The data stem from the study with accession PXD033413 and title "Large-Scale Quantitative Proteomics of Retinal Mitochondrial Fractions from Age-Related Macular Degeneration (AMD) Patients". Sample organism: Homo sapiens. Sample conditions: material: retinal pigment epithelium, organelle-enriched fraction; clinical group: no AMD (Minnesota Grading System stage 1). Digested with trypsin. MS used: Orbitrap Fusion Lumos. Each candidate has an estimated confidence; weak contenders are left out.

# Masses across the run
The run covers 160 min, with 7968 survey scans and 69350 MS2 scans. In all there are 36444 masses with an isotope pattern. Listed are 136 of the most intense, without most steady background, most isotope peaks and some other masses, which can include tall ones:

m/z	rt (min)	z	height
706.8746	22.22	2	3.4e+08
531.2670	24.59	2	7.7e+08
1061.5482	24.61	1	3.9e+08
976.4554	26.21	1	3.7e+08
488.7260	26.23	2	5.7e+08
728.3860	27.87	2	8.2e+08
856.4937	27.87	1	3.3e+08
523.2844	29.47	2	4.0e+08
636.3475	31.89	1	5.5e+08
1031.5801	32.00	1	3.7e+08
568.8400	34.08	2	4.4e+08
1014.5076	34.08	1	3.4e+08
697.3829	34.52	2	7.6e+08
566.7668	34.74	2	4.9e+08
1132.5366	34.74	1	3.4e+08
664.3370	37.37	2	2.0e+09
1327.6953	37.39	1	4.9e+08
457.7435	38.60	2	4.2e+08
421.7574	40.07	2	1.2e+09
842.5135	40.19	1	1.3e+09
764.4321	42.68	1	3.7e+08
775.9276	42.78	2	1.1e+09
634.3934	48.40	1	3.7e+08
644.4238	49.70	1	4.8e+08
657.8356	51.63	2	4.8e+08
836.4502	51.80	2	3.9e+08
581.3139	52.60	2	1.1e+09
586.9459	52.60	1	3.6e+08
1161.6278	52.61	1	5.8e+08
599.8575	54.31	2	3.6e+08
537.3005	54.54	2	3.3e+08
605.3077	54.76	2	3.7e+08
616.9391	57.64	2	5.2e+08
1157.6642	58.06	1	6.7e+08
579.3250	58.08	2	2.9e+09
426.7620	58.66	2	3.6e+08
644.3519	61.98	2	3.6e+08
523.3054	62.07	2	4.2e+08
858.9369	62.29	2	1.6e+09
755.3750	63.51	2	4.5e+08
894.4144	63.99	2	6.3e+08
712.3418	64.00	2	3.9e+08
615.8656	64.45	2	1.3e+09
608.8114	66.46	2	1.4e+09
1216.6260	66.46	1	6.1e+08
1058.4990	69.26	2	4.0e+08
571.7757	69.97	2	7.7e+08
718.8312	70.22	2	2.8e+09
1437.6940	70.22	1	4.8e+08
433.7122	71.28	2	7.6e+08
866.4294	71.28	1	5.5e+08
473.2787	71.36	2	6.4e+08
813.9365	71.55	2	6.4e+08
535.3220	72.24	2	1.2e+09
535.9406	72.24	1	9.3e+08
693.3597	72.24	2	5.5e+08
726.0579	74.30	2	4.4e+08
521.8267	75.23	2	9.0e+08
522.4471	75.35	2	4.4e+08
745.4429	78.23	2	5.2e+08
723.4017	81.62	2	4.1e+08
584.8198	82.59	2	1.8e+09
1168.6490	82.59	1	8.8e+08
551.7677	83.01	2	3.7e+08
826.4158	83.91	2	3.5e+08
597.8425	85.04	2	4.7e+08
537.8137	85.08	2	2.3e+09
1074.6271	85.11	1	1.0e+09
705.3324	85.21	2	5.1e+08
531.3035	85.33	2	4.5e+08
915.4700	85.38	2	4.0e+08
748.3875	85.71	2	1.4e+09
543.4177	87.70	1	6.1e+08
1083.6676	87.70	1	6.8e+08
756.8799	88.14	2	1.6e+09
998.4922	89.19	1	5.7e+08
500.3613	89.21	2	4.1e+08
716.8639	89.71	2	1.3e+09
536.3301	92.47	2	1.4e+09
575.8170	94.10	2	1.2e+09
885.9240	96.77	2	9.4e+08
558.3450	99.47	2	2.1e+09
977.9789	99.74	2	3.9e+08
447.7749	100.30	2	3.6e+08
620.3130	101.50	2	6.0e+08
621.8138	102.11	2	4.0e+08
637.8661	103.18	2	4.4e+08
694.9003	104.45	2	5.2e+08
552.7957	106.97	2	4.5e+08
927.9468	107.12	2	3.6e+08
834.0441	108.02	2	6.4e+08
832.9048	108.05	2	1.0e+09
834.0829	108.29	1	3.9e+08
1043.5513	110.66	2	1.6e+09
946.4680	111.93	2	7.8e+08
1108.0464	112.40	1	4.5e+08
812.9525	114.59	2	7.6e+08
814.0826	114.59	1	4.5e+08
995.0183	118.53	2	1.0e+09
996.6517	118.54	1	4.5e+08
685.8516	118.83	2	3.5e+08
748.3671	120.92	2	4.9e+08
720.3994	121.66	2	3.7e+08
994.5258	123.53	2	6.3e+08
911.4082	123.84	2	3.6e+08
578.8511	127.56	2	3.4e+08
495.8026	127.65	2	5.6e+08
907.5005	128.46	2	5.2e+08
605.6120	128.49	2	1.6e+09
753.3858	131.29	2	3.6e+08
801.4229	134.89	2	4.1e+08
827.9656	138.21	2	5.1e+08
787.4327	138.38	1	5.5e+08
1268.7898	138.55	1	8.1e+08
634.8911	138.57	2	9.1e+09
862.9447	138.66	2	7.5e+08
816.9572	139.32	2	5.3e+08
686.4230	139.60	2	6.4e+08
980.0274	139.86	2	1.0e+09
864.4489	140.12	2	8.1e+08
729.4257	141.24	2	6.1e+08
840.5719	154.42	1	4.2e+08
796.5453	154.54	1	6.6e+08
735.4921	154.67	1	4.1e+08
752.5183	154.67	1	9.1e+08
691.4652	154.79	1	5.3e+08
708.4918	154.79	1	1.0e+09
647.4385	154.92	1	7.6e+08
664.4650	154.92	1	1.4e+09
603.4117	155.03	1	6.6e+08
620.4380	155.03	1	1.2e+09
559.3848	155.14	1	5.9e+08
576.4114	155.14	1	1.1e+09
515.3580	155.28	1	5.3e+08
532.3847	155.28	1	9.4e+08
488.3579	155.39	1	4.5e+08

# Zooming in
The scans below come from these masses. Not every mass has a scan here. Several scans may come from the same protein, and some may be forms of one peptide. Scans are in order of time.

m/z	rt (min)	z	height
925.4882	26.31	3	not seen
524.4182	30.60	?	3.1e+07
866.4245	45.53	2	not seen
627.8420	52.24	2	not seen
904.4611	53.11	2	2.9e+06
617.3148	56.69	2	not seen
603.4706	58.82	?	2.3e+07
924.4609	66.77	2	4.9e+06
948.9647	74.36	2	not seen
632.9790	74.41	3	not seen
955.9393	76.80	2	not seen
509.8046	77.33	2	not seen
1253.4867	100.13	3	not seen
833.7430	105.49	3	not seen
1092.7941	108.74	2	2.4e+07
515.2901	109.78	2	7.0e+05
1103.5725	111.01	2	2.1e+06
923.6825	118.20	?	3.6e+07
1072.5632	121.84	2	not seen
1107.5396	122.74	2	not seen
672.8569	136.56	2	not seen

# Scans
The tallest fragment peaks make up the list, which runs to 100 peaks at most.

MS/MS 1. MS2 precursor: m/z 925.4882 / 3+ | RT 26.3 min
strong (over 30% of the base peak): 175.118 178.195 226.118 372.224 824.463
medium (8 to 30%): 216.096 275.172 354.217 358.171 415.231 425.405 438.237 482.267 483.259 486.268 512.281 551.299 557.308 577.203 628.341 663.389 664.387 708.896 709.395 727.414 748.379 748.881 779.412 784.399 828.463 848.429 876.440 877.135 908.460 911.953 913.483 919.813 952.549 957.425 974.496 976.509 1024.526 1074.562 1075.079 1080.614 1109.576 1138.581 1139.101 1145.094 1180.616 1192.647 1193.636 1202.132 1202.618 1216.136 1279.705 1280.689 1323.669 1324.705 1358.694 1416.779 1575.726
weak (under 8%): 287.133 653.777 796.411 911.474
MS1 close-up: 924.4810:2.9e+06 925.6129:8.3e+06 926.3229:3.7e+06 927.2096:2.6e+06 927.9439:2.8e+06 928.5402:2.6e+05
Annotated peaks: none
Top hit: unidentified

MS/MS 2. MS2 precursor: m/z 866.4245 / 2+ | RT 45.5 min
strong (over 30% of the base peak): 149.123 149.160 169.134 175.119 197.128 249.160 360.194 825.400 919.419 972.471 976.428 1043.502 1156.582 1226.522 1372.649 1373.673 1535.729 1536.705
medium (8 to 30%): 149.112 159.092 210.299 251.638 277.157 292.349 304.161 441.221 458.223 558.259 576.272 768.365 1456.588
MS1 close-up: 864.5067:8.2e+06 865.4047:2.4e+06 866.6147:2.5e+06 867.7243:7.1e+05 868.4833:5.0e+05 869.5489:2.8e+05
Annotated peaks:
175.119  y1
304.161  y2
441.221  y3
825.400  y6
972.471  y7
1043.502  y8
1156.582  y9
1372.649  y11
1535.729  y12
768.365  y12^2
197.128  b2
360.194  b3
576.272  b5
558.259  b5-H2O
169.134  a2
Top hit: PVYSELAFQQQHER, probability 0.99
Source protein: Pendrin (SLC26A4, O43511)

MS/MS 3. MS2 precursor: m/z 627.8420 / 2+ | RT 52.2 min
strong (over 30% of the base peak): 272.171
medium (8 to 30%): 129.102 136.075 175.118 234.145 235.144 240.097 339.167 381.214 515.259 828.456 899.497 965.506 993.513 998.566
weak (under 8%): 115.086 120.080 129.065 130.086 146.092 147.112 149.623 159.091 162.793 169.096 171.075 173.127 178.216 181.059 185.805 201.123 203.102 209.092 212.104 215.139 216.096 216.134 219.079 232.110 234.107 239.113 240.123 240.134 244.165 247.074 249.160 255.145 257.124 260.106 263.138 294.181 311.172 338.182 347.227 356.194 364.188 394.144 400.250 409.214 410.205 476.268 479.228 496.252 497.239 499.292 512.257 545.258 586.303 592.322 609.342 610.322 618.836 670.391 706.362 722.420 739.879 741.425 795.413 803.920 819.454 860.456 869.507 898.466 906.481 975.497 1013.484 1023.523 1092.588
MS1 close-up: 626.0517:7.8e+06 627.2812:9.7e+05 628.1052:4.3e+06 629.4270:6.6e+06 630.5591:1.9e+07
Annotated peaks:
175.118  y1
272.171  y2
515.259  y5
741.425  y7
828.456  y8
899.497  y9
998.566  y10
257.124  b2
356.194  b3
255.145  y2-NH3
239.113  b2-H2O
240.097  b2-NH3
338.182  b3-H2O
339.167  b3-NH3
409.214  b4-H2O
410.205  b4-NH3
496.252  b5-H2O
497.239  b5-NH3
609.342  b6-H2O
610.322  b6-NH3
722.420  b7-H2O
965.506  b10-H2O
618.836  prec-H2O^2
129.065  int(GA)
173.127  int(SL-CO)
201.123  int(SL)
Top hit: QQVASLIGADPR, probability 0.99
Source protein: Cysteine desulfurase (NFS1, Q9Y697)

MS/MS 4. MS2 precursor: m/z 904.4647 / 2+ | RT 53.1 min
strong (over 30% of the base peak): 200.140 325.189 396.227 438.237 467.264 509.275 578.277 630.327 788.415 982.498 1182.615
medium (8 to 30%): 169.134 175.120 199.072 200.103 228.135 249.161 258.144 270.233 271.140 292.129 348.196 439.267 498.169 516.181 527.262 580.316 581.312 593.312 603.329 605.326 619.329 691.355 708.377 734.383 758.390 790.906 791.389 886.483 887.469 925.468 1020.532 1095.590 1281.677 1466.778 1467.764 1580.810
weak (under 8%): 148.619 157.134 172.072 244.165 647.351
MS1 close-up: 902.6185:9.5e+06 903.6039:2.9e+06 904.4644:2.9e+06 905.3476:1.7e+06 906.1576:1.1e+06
Annotated peaks:
175.120  y1
578.277  y6
691.355  y7
788.415  y8
925.468  y9
982.498  y10
1095.590  y11
1182.615  y12
1281.677  y13
1466.778  y16
1580.810  y17
790.906  y17^2
228.135  b2
527.262  b6
1020.532  b11
200.140  a2
172.072  int(NG)
Top hit: NINGGAVSLGHPIGMSGAR, probability 0.99
Source protein: Acetyl-CoA acetyltransferase, mitochondrial (ACAT1, P24752)

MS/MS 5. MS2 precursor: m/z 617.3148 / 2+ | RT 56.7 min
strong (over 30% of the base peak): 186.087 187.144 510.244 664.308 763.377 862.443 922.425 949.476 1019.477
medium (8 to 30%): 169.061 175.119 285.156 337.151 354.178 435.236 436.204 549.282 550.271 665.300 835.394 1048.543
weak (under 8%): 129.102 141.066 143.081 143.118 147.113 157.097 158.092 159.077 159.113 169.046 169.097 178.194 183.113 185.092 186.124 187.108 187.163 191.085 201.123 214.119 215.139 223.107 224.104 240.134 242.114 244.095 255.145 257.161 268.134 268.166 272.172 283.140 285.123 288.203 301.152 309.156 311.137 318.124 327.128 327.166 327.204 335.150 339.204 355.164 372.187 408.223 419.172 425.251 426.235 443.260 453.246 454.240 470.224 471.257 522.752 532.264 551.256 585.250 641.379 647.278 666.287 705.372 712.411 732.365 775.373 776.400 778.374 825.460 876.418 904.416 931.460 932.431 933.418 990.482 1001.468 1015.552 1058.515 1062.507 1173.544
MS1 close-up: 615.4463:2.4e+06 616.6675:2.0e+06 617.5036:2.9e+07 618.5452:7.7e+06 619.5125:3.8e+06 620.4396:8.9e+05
Annotated peaks:
175.119  y1
335.150  y2
549.282  y4
664.308  y5
763.377  y6
862.443  y7
949.476  y8
1048.543  y9
186.087  b2
285.156  b3
372.187  b4
471.257  b5
318.124  y2-NH3
419.172  y3-NH3
647.278  y5-NH3
931.460  y8-H2O
169.061  b2-NH3
354.178  b4-H2O
355.164  b4-NH3
453.246  b5-H2O
158.092  a2
257.161  a3
443.260  a5
159.113  int(VS-CO)
169.097  int(VS-H2O)
186.124  int(NV-CO)
187.108  int(VS)
187.144  int(LT-CO)
214.119  int(NV)
215.139  int(LT)
283.140  int(NVS-H2O)
301.152  int(NVS)
Top hit: ANVSVVDLTC[Carbamidomethyl]R, probability 0.99
Source protein: Glyceraldehyde-3-phosphate dehydrogenase (GAPDH, P04406)

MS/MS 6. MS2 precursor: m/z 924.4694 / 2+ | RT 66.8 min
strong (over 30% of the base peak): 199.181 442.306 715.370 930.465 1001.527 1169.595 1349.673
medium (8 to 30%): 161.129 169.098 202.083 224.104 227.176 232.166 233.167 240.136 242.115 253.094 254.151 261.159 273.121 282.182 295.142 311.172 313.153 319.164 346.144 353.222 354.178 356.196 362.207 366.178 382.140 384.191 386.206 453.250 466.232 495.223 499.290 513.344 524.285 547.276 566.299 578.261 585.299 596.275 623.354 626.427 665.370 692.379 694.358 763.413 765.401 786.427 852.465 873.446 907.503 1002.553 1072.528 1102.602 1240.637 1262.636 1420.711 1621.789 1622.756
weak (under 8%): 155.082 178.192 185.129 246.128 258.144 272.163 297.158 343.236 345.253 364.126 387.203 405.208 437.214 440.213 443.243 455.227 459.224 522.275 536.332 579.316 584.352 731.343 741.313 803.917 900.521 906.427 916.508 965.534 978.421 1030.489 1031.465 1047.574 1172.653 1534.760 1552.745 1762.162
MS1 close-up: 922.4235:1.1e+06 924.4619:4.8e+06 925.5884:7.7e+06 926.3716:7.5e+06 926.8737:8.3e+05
Annotated peaks:
900.521  y8
1102.602  y10
1262.636  y11
1349.673  y12
1420.711  y13
1534.760  y14
1621.789  y15
227.176  b2
499.290  b5
199.181  a2
Top hit: IISNASC[Carbamidomethyl]TTNC[Propionamide]LAPLAK, probability 0.35
Source protein: Glyceraldehyde-3-phosphate dehydrogenase (GAPDH, P04406), if the peptide is right

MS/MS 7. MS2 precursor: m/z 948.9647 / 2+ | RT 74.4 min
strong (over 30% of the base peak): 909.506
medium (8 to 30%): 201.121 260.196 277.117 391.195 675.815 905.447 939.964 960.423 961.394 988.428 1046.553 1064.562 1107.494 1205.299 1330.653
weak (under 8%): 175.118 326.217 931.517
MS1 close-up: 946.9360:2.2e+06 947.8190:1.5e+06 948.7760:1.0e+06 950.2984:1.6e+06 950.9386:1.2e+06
Annotated peaks:
175.118  y1
909.506  y8
277.117  b2
988.428  b8
960.423  a8
939.964  prec-H2O^2
201.121  int(LS)
Top hit: FELSMNEHPPQGEILR, probability 0.60
Source protein: Cadherin-related family member 1 (CDHR1, Q96JP9), if the peptide is right

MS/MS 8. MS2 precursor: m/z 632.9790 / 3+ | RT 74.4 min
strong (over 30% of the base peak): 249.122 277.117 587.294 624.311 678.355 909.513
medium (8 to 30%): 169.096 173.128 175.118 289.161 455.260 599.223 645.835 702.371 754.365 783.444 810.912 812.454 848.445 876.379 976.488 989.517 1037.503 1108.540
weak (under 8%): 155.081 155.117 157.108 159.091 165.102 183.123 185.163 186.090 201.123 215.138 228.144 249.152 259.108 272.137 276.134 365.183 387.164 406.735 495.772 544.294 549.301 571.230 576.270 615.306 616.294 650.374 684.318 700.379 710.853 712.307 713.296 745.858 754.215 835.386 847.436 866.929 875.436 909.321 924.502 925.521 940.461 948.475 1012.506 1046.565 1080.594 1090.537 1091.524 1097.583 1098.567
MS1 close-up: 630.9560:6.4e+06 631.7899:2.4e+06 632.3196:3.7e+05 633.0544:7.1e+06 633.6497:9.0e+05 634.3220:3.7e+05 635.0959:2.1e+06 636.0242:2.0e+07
Annotated peaks:
175.118  y1
812.454  y7
406.735  y7^2
909.513  y8
455.260  y8^2
1046.565  y9
710.853  y12^2
754.365  y13^2
810.912  y14^2
875.436  y15^2
277.117  b2
157.108  y1-H2O
745.858  y13-NH3^2
866.929  y15-NH3^2
259.108  b2-H2O
249.122  a2
Top hit: FELSMNEHPPQGEILR, probability 0.99
Source protein: Cadherin-related family member 1 (CDHR1, Q96JP9)

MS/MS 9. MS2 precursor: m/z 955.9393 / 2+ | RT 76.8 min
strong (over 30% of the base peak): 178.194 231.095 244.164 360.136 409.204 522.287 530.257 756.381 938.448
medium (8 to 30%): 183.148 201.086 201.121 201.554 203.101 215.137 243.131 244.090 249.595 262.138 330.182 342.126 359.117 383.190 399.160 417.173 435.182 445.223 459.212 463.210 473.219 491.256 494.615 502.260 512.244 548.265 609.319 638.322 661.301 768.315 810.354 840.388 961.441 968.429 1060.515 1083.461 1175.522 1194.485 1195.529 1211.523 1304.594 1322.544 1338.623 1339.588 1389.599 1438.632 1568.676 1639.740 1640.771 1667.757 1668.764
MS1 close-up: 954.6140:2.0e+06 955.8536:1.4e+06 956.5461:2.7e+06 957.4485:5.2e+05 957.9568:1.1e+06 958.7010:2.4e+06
Annotated peaks:
491.256  y4
638.322  y5
840.388  y7
968.429  y9
1083.461  y10
1211.523  y11
1339.588  y12
1438.632  y13
231.095  b2
360.136  b3
473.219  b4
201.121  y2-NH3
1194.485  y11-NH3
1322.544  y12-NH3
342.126  b3-H2O
203.101  a2
445.223  a4
244.090  int(N[Deamidated]GA)
Top hit: TEEIVQQN[Deamidated]GASDFSWAK, probability 0.99
Source protein: Probable D-lactate dehydrogenase, mitochondrial (LDHD, Q86WU2)

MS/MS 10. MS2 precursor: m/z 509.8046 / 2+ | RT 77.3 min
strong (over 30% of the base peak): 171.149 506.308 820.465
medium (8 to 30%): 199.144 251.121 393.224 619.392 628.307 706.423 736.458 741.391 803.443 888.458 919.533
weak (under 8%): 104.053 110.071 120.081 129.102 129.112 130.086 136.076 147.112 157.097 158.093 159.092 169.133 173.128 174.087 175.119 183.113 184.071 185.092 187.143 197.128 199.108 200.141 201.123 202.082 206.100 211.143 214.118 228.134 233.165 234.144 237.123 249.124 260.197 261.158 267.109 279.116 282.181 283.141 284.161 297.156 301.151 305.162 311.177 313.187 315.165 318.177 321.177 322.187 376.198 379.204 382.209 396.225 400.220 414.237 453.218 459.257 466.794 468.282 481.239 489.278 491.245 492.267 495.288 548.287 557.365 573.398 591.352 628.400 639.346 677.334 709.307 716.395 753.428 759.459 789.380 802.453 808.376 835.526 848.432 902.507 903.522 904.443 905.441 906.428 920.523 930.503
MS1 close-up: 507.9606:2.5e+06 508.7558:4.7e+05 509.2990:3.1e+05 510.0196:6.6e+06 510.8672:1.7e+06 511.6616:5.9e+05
Annotated peaks:
175.119  y1
322.187  y2
393.224  y3
506.308  y4
619.392  y5
706.423  y6
820.465  y7
919.533  y8
199.144  b2
313.187  b3
400.220  b4
158.093  y1-NH3
305.162  y2-NH3
376.198  y3-NH3
489.278  y4-NH3
802.453  y7-H2O
803.443  y7-NH3
902.507  y8-NH3
382.209  b4-H2O
495.288  b5-H2O
171.149  a2
173.128  int(SI-CO)
174.087  int(NS-CO)
183.113  int(SI-H2O)
184.071  int(NS-H2O)
201.123  int(SI)
202.082  int(NS)
214.118  int(VN)
283.141  int(VNS-H2O)
297.156  int(NSI-H2O)
301.151  int(VNS)
315.165  int(NSI)
414.237  int(VNSI)
120.081  imm(F)
129.112  imm(R)
Top hit: VVNSILAFR, probability 0.99
Source protein: Aminoacylase-1 (ACY1, Q03154)
Apparently also in the isolation window: MFIFYGNK (2+), giving y1 147.112, b2 279.116, y3 318.177, y4 481.239, y5 628.307, y6 741.391, y7 888.458

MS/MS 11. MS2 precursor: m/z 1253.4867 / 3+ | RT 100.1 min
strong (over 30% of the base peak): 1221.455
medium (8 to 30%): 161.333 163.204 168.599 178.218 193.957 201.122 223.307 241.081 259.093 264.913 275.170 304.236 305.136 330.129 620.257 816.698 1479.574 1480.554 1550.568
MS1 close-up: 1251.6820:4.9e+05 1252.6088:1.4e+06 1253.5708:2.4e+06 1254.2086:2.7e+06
Annotated peaks: none
Top hit: unassigned

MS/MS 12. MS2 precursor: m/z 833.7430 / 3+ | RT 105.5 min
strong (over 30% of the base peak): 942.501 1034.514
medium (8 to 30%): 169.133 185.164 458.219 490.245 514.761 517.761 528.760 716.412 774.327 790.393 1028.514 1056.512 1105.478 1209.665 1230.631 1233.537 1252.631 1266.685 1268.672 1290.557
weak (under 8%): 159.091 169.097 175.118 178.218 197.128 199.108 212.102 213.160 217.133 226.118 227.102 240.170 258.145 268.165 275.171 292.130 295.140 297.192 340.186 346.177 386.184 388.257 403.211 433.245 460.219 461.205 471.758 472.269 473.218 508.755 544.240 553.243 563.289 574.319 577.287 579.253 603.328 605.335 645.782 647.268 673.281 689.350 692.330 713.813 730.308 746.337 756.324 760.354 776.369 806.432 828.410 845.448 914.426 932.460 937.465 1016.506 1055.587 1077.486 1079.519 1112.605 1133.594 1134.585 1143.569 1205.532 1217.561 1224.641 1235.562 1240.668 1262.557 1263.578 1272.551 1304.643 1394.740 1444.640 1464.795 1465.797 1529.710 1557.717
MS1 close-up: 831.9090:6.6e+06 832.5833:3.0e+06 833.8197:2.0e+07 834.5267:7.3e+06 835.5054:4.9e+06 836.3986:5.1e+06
Annotated peaks:
175.118  y1
403.211  y3
490.245  y4
603.328  y5
716.412  y6
845.448  y7
942.501  y8
471.758  y8^2
1055.587  y9
1112.605  y10
1209.665  y11
605.335  y11^2
1266.685  y12
1394.740  y13
544.240  b4
673.281  b5
774.327  b6
1105.478  b9
553.243  b9^2
1233.537  b10
1290.557  b11
645.782  b11^2
1444.640  b13
1557.717  b14
386.184  y3-NH3
473.218  y4-NH3
1034.514  y19-NH3^2
756.324  b6-H2O
1272.551  b11-H2O
713.813  b13-H2O^2
1077.486  a9
1262.557  a11
169.097  int(PA)
199.108  int(TP)
212.102  int(GPG)
227.102  int(PE)
268.165  int(PGI)
292.130  int(YQ)
340.186  int(IPE)
460.219  int(PAYQ)
Top hit: EREEETPAYQGPGIPELLSPMR, probability 0.99
Source protein: Protein OS-9 (OS9, Q13438)

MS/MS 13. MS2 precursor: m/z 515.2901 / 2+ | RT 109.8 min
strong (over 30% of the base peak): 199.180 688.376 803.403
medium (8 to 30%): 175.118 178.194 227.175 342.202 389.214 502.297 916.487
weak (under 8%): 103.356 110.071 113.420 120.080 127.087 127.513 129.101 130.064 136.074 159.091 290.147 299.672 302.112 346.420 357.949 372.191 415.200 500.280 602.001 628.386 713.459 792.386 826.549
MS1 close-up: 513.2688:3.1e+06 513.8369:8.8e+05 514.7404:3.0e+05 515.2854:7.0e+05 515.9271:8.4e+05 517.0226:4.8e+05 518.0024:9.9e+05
Annotated peaks:
175.118  y1
290.147  y2
389.214  y3
502.297  y4
688.376  y5
803.403  y6
916.487  y7
227.175  b2
342.202  b3
372.191  y3-NH3
199.180  a2
302.112  int(DW)
159.091  imm(W)
Top hit: LLDWLVDR, probability 0.99
Source protein: CDK5 regulatory subunit-associated protein 3 (CDK5RAP3, Q96JB5)

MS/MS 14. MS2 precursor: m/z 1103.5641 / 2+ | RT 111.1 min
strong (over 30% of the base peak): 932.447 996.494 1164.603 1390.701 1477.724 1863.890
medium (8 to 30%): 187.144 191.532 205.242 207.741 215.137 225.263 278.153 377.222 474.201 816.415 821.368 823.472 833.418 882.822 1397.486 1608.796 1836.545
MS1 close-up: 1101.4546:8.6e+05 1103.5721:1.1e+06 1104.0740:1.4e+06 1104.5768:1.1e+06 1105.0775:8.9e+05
Annotated peaks:
278.153  y2
377.222  y3
833.418  y7
1164.603  y10
1390.701  y12
1477.724  y13
1608.796  y14
1863.890  y17
932.447  y17^2
996.494  y18^2
215.137  b2
816.415  b8
187.144  a2
474.201  int(PGTMS)
Top hit: TLKPGTMSPEAFLQEAQVMK, probability 0.90
Source protein: Proto-oncogene tyrosine-protein kinase Src (SRC, P12931)

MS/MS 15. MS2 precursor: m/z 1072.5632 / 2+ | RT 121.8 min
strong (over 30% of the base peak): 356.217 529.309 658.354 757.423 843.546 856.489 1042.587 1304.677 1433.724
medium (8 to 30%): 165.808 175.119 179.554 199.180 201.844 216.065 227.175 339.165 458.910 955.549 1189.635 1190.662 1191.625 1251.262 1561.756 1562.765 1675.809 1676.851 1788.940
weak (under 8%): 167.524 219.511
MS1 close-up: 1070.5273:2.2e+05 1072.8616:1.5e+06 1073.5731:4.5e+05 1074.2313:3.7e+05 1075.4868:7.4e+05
Annotated peaks:
175.119  y1
529.309  y5
658.354  y6
757.423  y7
856.489  y8
955.549  y9
1042.587  y10
1189.635  y11
1304.677  y12
1433.724  y13
1561.756  y14
1675.809  y15
1788.940  y16
227.175  b2
356.217  b3
199.180  a2
1562.765  y14 isotope
Top hit: ILELNQEDFSVVVEPGVTR, probability 0.99
Source protein: Probable D-lactate dehydrogenase, mitochondrial (LDHD, Q86WU2)

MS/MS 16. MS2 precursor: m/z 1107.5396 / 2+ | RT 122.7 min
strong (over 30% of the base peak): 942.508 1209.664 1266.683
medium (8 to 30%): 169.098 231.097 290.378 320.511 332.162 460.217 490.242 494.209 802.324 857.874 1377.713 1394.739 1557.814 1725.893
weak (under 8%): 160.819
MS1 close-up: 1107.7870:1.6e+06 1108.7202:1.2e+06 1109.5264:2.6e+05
Against scan 12, the neutral mass is about 285.14 Da lighter. Shared peaks include scan 12's y4, y8, y11, y12 and y13.
Annotated peaks:
490.242  y4
942.508  y8
1209.664  y11
1266.683  y12
1394.739  y13
1557.814  y14
1725.893  y16
1377.713  y13-NH3
802.324  b7-H2O
231.097  a2
169.098  int(PA)
332.162  int(PAY)
460.217  int(PAYQ)
Top hit: EEETPAYQGPGIPELLSPMR, probability 0.90
Source protein: Protein OS-9 (OS9, Q13438)

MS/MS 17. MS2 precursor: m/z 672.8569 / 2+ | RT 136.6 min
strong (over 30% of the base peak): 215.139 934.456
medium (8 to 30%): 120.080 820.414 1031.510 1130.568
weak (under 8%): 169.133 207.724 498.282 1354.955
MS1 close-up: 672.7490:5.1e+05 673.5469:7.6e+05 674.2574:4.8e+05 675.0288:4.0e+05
Annotated peaks:
215.139  y2
820.414  b7
934.456  b8
1031.510  b9
1130.568  b10
120.080  imm(F)
Top hit: FAGLHFFNPVPV, probability 0.90
Source protein: Hydroxyacyl-coenzyme A dehydrogenase, mitochondrial (HADH, Q16836)

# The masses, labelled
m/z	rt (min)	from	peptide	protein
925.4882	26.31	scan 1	no label	-
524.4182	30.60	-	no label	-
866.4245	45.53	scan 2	PVYSELAFQQQHER	SLC26A4
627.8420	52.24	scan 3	QQVASLIGADPR	NFS1
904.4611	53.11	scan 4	NINGGAVSLGHPIGMSGAR	ACAT1
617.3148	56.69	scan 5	ANVSVVDLTC[Carbamidomethyl]R	GAPDH
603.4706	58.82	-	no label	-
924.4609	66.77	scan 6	IISNASC[Carbamidomethyl]TTNC[Propionamide]LAPLAK (only a guess)	GAPDH, if the peptide is right
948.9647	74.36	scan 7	FELSMNEHPPQGEILR (uncertain)	CDHR1, if the peptide is right
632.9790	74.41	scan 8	FELSMNEHPPQGEILR	CDHR1
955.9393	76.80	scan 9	TEEIVQQN[Deamidated]GASDFSWAK	LDHD
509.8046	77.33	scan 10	VVNSILAFR	ACY1
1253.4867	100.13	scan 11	no label	-
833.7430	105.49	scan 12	EREEETPAYQGPGIPELLSPMR	OS9
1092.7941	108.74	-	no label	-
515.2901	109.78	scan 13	LLDWLVDR	CDK5RAP3
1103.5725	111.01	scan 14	TLKPGTMSPEAFLQEAQVMK	SRC
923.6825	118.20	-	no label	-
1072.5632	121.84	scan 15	ILELNQEDFSVVVEPGVTR	LDHD
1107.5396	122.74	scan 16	EEETPAYQGPGIPELLSPMR	OS9
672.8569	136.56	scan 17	FAGLHFFNPVPV	HADH

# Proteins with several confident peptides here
- Scans 9 and 15: 2 peptides of Probable D-lactate dehydrogenase, mitochondrial (LDHD, Q86WU2). These scans cover residues 122-140 and 342-358 of its 507 residues.
- Scans 12 and 16: 2 peptides of Protein OS-9 (OS9, Q13438). These scans cover residues 85-106 of its 667 residues.